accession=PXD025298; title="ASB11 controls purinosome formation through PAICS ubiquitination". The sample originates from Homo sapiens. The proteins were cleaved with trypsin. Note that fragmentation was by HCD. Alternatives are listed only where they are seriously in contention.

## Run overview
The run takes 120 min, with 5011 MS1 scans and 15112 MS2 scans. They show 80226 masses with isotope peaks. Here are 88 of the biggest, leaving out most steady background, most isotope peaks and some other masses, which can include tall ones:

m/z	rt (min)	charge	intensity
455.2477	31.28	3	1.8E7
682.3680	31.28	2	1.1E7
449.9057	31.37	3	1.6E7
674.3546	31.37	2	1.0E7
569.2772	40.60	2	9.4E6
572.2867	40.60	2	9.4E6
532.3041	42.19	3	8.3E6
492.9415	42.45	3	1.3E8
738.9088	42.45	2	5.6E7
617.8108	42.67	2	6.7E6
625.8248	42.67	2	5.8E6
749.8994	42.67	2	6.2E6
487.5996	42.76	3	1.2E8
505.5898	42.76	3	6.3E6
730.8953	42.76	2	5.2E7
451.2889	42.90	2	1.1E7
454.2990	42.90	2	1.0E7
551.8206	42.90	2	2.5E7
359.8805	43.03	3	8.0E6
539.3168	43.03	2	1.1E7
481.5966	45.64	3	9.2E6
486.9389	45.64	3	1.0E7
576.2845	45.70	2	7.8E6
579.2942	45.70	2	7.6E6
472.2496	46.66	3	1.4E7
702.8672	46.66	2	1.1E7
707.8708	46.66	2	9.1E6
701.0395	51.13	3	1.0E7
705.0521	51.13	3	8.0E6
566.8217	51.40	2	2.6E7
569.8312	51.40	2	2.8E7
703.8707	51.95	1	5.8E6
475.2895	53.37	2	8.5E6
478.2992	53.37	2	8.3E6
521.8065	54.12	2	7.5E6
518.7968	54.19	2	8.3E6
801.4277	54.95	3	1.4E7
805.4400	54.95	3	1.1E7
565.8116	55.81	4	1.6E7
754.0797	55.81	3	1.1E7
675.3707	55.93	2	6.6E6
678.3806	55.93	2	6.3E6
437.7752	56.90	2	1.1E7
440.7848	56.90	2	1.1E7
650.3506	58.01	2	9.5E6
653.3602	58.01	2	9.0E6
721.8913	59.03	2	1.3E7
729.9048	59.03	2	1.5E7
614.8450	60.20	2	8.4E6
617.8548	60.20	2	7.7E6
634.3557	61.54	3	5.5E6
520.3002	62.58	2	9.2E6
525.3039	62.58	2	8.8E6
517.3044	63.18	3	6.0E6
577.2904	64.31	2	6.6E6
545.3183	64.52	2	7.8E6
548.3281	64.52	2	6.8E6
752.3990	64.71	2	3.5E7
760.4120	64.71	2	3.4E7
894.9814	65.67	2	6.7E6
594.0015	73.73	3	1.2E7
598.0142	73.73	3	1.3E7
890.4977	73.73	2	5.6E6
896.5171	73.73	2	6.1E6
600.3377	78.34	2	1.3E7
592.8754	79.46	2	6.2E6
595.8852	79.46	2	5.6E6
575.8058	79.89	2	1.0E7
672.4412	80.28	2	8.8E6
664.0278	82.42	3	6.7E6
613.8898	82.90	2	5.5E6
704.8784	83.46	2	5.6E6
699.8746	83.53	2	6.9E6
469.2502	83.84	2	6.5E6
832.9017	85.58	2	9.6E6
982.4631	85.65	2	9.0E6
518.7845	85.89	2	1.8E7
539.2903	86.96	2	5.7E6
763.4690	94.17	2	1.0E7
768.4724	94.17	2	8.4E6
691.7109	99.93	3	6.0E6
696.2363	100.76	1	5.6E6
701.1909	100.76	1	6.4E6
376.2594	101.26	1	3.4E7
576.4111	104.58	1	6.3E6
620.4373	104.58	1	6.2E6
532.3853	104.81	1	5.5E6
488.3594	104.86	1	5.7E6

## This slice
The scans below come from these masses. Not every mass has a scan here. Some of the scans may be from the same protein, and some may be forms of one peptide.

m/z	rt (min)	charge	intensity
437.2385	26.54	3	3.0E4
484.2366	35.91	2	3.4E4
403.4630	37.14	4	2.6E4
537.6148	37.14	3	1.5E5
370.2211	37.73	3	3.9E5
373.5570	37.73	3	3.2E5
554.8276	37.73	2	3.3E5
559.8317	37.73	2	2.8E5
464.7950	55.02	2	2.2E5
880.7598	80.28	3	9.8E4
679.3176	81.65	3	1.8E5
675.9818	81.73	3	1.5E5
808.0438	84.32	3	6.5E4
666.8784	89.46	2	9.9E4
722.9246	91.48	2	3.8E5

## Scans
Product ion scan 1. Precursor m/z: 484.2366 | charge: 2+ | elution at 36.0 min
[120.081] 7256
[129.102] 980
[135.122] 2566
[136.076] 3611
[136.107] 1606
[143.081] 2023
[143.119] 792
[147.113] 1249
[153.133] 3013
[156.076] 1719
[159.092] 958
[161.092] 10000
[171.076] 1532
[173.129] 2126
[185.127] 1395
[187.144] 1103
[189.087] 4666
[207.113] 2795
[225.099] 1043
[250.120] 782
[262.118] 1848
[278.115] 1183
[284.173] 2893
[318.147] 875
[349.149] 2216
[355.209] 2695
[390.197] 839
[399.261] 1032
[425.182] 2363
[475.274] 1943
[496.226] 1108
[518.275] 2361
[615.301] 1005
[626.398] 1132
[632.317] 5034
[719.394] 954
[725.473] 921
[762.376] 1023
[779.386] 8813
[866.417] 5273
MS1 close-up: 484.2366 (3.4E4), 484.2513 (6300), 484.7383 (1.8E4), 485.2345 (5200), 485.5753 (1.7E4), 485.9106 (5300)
ID: TSFNYAMK[Label:13C(6)]
P(correct): 0.99
Source protein: NAD(P)H dehydrogenase [quinone] 1 (NQO1, P15559)
Fragment annotation: {"a2": 161.092, "y6": 779.386, "Imm-F": 120.081, "y7": 866.417, "y5": 632.317, "b2": 189.087, "Imm-Y": 136.076, "y1": 153.133, "y2": 284.173, "y3": 355.209, "y1-H2O": 135.122, "internal FNY": 425.182, "y4": 518.275, "internal SFN": 349.149, "internal FN": 262.118, "y1-NH3": 136.107, "b2-H2O": 171.076, "internal NY": 278.115, "internal FNYA": 496.226, "b3-H2O": 318.147, "y6++": 390.197, "internal NY-CO": 250.120}

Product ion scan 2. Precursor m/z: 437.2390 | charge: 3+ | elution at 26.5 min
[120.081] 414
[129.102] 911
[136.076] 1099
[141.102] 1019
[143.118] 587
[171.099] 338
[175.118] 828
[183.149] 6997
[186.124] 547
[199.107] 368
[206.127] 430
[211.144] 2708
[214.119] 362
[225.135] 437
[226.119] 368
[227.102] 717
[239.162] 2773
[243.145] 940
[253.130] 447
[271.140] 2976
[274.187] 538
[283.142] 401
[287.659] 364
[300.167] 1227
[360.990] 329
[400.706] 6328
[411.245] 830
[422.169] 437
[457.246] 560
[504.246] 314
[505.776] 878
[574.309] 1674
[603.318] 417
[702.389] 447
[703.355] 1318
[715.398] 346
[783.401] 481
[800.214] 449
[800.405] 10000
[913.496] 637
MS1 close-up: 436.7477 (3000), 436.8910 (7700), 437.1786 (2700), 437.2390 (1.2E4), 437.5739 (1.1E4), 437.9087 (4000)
ID: GK[GG]PLPEYHVR
P(correct): 0.99
Source protein: DNA-dependent protein kinase catalytic subunit (PRKDC, P78527)
Fragment annotation: {"y6": 800.405, "internal PL-CO": 183.149, "y6++": 400.706, "internal PL": 211.144, "y4": 574.309, "y5": 703.355, "b2": 300.167, "Imm-Y": 136.076, "y8++": 505.776, "y3": 411.245, "y1": 175.118, "internal PE": 227.102, "y7": 913.496, "y7++": 457.246, "y2": 274.187, "y3++": 206.127, "b2-NH3": 283.142, "internal PE-CO": 199.107, "y4++": 287.659}

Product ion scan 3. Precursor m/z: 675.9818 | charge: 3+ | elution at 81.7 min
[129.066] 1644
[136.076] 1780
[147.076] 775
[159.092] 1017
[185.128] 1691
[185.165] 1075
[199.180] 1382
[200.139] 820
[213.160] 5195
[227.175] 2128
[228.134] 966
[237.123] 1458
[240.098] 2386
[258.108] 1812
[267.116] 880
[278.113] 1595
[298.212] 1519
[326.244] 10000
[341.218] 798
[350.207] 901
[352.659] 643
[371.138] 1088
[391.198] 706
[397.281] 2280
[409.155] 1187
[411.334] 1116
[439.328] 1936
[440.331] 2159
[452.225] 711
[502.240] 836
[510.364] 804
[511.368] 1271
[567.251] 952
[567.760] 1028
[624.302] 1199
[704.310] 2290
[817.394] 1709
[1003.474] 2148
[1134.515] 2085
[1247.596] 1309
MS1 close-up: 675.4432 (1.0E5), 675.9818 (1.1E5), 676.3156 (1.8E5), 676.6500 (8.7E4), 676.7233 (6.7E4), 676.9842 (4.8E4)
ID: EQMYNILMWIHDNYR
P(correct): 0.99
Source protein: DNA-dependent protein kinase catalytic subunit (PRKDC, P78527)
Fragment annotation: {"b2-H2O": 240.098, "y5": 704.310, "y7": 1003.474, "y8": 1134.515, "b2": 258.108, "Imm-Y": 136.076, "y6": 817.394, "y9": 1247.596, "y9++": 624.302, "internal MYN": 409.155, "b3-H2O": 371.138, "y8++": 567.760, "Imm-W": 159.092, "y4": 567.251, "y7++": 502.240, "internal NIL": 341.218, "y3": 452.225, "internal YNI": 391.198, "y5++": 352.659}

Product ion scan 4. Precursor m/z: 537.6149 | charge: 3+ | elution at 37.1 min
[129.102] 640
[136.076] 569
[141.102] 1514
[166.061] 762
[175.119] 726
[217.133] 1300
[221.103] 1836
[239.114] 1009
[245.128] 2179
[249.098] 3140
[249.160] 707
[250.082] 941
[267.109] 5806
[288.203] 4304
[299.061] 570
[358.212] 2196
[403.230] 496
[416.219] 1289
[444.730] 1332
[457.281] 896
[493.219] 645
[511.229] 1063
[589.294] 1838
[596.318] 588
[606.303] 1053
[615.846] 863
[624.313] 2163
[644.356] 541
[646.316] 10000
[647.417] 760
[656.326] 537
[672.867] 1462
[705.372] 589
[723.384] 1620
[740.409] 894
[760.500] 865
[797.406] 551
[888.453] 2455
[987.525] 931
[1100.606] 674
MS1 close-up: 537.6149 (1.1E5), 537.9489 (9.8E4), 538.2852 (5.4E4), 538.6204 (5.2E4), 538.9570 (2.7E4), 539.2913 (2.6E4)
ID: EHPFLVK[GG]GGEDLR
P(correct): 0.99
Source protein: DNA-dependent protein kinase catalytic subunit (PRKDC, P78527)
Fragment annotation: {"y6": 646.316, "b2": 267.109, "y2": 288.203, "b2-H2O": 249.098, "y7": 888.453, "internal PFL": 358.212, "internal PF": 245.128, "b5": 624.313, "y5": 589.294, "b6": 723.384, "y11++": 672.867, "y7++": 444.730, "internal PF-CO": 217.133, "b4": 511.229, "b5-H2O": 606.303, "a2": 239.114, "y8": 987.525, "internal PFLV": 457.281, "y1": 175.119, "y9": 1100.606, "b4-H2O": 493.219, "b6-H2O": 705.372, "a5": 596.318, "y3": 403.230}

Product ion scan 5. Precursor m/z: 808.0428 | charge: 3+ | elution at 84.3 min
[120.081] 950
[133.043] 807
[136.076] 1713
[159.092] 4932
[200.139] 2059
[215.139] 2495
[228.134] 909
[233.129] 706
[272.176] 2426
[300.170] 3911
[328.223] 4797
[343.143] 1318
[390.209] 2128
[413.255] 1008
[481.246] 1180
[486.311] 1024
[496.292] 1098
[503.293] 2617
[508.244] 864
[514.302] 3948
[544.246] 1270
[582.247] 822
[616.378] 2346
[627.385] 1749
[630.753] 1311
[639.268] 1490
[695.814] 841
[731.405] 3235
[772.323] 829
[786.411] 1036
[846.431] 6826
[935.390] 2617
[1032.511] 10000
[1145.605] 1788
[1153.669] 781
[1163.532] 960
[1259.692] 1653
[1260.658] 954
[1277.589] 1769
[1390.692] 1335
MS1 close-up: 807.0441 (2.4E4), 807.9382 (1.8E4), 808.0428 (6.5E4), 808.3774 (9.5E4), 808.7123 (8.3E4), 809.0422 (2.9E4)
ID: YPDAK[GG]MDPMNIWDDIITNR
P(correct): 0.99
Source protein: DNA-dependent protein kinase catalytic subunit (PRKDC, P78527)
Fragment annotation: {"y8": 1032.511, "y7": 846.431, "Imm-W": 159.092, "internal IIT": 328.223, "internal IW": 300.170, "y6": 731.405, "y4": 503.293, "b7": 935.390, "internal IT": 215.139, "internal IW-CO": 272.176, "y5": 616.378, "y3": 390.209, "internal NI-CO": 200.139, "y9": 1145.605, "Imm-Y": 136.076, "b10++": 639.268, "internal PMN": 343.143, "b10-NH3++": 630.753, "internal NI": 228.134, "y8-NH3++": 508.244, "b11++": 695.814, "internal PDAK[GG]MD": 772.323, "b9++": 582.247, "a2": 233.129}

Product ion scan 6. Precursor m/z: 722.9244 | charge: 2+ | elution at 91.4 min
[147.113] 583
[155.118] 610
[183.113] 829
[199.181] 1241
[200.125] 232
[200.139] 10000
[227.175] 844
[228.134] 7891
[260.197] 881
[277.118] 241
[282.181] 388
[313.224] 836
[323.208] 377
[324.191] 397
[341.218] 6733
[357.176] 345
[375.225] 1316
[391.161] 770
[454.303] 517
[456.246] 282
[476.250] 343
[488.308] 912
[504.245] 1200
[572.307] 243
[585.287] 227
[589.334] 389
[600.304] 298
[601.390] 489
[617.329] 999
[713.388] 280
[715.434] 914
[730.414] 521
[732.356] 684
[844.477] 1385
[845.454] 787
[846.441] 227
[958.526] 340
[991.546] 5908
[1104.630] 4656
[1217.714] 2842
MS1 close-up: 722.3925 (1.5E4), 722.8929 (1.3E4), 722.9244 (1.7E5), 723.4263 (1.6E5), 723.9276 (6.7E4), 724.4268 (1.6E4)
ID: NLLIFENLIDLK
P(correct): 0.99
Source protein: DNA-dependent protein kinase catalytic subunit (PRKDC, P78527)
Fragment annotation: {"a2": 200.139, "b2": 228.134, "b3": 341.218, "y8": 991.546, "y9": 1104.630, "y10": 1217.714, "y3": 375.225, "internal LL-CO": 199.181, "internal IFEN": 504.245, "y6": 715.434, "y4": 488.308, "y2": 260.197, "internal LL": 227.175, "a3": 313.224, "internal FEN": 391.161, "y1": 147.113, "b6": 730.414, "b4": 454.303, "b3-NH3": 324.191, "b3-H2O": 323.208, "internal ENL": 357.176, "internal NLID": 456.246, "b6-NH3": 713.388, "internal FE": 277.118}

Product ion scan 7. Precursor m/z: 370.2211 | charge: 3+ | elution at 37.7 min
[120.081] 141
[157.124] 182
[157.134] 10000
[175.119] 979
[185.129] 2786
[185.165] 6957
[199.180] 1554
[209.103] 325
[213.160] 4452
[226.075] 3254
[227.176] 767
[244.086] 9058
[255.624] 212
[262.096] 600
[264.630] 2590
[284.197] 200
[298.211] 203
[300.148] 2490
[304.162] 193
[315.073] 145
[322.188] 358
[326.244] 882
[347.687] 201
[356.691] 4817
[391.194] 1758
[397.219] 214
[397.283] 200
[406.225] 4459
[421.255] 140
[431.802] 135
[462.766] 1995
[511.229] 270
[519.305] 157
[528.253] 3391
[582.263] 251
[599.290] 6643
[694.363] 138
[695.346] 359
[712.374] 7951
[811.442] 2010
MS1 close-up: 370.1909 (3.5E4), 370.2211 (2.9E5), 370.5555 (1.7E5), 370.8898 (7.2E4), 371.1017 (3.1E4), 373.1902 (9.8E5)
ID: ALIVLAHSER
P(correct): 0.99
Source protein: NAD(P)H dehydrogenase [quinone] 1 (NQO1, P15559)
Fragment annotation: {"a2": 157.134, "y6": 712.374, "internal IV-CO": 185.165, "y5": 599.290, "y6++": 356.691, "y7++": 406.225, "internal IV": 213.160, "y4": 528.253, "b2": 185.129, "y4++": 264.630, "y5++": 300.148, "y7": 811.442, "y8++": 462.766, "y3": 391.194, "internal LI-CO": 199.180, "y1": 175.119, "internal LIV": 326.244, "internal LI": 227.176, "y6-NH3": 695.346, "internal LAH": 322.188, "internal AH": 209.103, "y4-NH3": 511.229, "y5-NH3": 582.263, "y7-H2O++": 397.219, "y4-H2O++": 255.624, "b3": 298.211, "y6-H2O++": 347.687, "internal VLA": 284.197, "b4": 397.283, "y2": 304.162, "y9++": 519.305, "internal VLAH": 421.255, "y6-H2O": 694.363}

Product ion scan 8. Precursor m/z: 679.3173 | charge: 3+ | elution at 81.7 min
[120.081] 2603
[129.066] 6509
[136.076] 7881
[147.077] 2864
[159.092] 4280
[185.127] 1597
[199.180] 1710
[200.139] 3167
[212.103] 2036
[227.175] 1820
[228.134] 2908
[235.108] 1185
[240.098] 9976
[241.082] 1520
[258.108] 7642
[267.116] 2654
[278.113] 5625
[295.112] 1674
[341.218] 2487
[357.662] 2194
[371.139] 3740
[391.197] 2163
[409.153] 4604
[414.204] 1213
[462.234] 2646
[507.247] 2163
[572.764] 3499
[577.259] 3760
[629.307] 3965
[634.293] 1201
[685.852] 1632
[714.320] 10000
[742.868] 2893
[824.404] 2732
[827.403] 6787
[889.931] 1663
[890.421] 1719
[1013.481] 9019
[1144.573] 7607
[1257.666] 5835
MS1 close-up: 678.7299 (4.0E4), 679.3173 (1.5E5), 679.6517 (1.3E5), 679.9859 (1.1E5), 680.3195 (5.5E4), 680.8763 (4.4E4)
Relative to scan 3, this peptide measures about 10.01 Da heavier. The peaks in common include scan 3's b2. Moved by the same mass, divided by the ion's charge: that scan's y3 to 462.234, y4 to 577.259, y5 to 714.320, y5++ to 357.662, y6 to 827.403.
ID: EQMYNILMWIHDNYR[Label:13C(6)15N(4)]
P(correct): 0.99
Source protein: DNA-dependent protein kinase catalytic subunit (PRKDC, P78527)
Fragment annotation: {"y5": 714.320, "b2-H2O": 240.098, "y7": 1013.481, "Imm-Y": 136.076, "b2": 258.108, "y6": 827.403, "internal YN": 278.113, "internal MYN": 409.153, "Imm-W": 159.092, "y9++": 629.307, "y4": 577.259, "b3-H2O": 371.139, "y8++": 572.764, "internal NI-CO": 200.139, "internal NI": 228.134, "y11++": 742.868, "y12++": 824.404, "internal MY-CO": 267.116, "y3": 462.234, "internal NIL": 341.218, "y5++": 357.662, "internal YNI": 391.197, "y7++": 507.247, "internal IL": 227.175, "y13++ M+1": 890.421, "internal IL-CO": 199.180, "internal MY": 295.112, "y13++": 889.931, "y10++": 685.852, "y1": 185.127, "b2-NH3": 241.082, "y6++": 414.204}

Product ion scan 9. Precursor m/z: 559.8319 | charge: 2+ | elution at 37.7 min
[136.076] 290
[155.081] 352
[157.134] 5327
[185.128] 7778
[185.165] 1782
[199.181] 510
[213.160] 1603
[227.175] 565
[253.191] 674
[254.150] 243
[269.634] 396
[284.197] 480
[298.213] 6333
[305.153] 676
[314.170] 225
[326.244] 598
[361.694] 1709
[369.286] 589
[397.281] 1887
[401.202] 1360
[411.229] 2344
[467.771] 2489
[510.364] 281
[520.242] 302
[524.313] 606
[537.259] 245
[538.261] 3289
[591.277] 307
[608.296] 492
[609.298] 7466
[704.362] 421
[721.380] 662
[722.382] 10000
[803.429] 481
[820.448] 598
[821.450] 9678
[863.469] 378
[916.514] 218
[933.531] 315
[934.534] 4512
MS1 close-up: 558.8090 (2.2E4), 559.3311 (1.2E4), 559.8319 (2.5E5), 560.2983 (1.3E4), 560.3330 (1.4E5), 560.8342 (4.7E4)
Against scan 7, this peptide measures about 10.01 Da heavier. The peaks in common include scan 7's b2, b3 and b4. Moved by the same mass, divided by the ion's charge: that scan's y2 to 314.170, y3 to 401.202, y4 to 538.261, y5 to 609.298, y5++ to 305.153.
ID: ALIVLAHSER[Label:13C(6)15N(4)]
P(correct): 0.99
Source protein: NAD(P)H dehydrogenase [quinone] 1 (NQO1, P15559)
Fragment annotation: {"y6": 722.382, "y7": 821.450, "b2": 185.128, "y5": 609.298, "b3": 298.213, "a2": 157.134, "b9": 934.534, "y4": 538.261, "b9++": 467.771, "y7++": 411.229, "b4": 397.281, "internal IV-CO": 185.165, "y6++": 361.694, "internal IV": 213.160, "y3": 401.202, "y5++": 305.153, "y9++": 524.313, "internal LIV": 326.244, "a4": 369.286, "internal LI": 227.175, "internal LI-CO": 199.181, "internal VLA": 284.197, "y4-H2O": 520.242, "b5": 510.364, "y2": 314.170}

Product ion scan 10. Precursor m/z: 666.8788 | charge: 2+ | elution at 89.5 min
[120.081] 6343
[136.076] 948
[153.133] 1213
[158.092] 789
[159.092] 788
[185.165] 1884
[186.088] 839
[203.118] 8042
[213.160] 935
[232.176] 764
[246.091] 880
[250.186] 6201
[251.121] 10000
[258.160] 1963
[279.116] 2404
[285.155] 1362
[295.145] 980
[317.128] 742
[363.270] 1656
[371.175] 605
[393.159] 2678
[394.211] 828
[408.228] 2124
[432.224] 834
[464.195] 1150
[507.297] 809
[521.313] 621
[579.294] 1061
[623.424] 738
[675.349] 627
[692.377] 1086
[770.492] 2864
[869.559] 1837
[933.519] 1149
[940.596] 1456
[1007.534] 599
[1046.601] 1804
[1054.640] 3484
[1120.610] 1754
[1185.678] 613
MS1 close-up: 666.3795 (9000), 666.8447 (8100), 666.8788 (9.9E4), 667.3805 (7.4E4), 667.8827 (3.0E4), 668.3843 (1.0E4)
ID: FMNAVFFLLPK[Label:13C(6)]
P(correct): 0.99
Source protein: DNA-dependent protein kinase catalytic subunit (PRKDC, P78527)
Fragment annotation: {"a2": 251.121, "Imm-F": 120.081, "y2": 250.186, "y9": 1054.640, "y6": 770.492, "b3": 393.159, "b2": 279.116, "internal FFL": 408.228, "y7": 869.559, "y3": 363.270, "y8": 940.596, "internal NAV": 285.155, "y1": 153.133, "b4": 464.195, "internal FF": 295.145, "internal MN": 246.091, "internal NA": 186.088, "internal NAVF": 432.224, "internal VFF": 394.211, "internal VFFL": 507.297, "internal NA-CO": 158.092, "y2-H2O": 232.176, "internal MNA": 317.128, "y5": 623.424, "internal FFLL": 521.313, "y10": 1185.678}

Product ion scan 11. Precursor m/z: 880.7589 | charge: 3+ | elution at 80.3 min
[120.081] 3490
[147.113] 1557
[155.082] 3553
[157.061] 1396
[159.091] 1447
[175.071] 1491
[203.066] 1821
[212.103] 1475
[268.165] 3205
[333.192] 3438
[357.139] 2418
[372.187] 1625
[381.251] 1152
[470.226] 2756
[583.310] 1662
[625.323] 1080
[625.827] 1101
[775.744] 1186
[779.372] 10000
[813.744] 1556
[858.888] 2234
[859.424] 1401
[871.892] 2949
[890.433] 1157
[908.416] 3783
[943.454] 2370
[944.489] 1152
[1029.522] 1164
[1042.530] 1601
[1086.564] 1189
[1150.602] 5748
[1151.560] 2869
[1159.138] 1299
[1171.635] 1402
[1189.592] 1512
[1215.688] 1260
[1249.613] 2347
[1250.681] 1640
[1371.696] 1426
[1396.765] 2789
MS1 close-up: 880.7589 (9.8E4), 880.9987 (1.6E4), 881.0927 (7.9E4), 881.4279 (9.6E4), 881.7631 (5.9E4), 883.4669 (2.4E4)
ID: SDPGLLTNTMDVFVK[GG]EPSFDWK
P(correct): 0.90
Source protein: DNA-dependent protein kinase catalytic subunit (PRKDC, P78527)
Fragment annotation: {"y6": 779.372, "y7": 908.416, "internal PG": 155.082, "Imm-F": 120.081, "y2": 333.192, "internal PGL": 268.165, "b5": 470.226, "b4": 357.139, "y9": 1249.613, "b2": 203.066, "b6": 583.310, "internal K[GG]E": 372.187, "y1": 147.113, "a2": 175.071, "Imm-W": 159.091, "internal PGLL": 381.251, "y9++ M+1": 625.827, "y9++": 625.323}

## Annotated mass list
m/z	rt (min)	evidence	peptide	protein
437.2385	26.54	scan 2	GK[GG]PLPEYHVR	PRKDC
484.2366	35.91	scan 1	TSFNYAMK[Label:13C(6)]	NQO1
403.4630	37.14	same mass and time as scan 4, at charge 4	EHPFLVK[GG]GGEDLR	PRKDC
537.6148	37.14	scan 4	EHPFLVK[GG]GGEDLR	PRKDC
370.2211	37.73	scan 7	ALIVLAHSER	NQO1
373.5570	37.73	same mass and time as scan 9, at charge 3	ALIVLAHSER[Label:13C(6)15N(4)]	NQO1
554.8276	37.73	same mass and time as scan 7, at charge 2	ALIVLAHSER	NQO1
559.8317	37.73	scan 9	ALIVLAHSER[Label:13C(6)15N(4)]	NQO1
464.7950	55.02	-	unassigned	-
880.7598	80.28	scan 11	SDPGLLTNTMDVFVK[GG]EPSFDWK	PRKDC
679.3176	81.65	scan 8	EQMYNILMWIHDNYR[Label:13C(6)15N(4)]	PRKDC
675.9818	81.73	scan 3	EQMYNILMWIHDNYR	PRKDC
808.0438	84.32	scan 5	YPDAK[GG]MDPMNIWDDIITNR	PRKDC
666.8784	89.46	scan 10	FMNAVFFLLPK[Label:13C(6)]	PRKDC
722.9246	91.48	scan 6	NLLIFENLIDLK	PRKDC

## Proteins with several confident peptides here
- Scans 1, 7 and 9: 2 peptides of NAD(P)H dehydrogenase [quinone] 1 (NQO1, P15559). These scans cover residues 6-23 of its 274 residues.
- Scans 2, 3, 4, 5, 6, 8, 10 and 11: 7 peptides of DNA-dependent protein kinase catalytic subunit (PRKDC, P78527). These scans cover residues 1974-1985, 2378-2388, 2471-2485, 3168-3186, 3709-3718, 3747-3759 and 3993-4014 of its 4128 residues.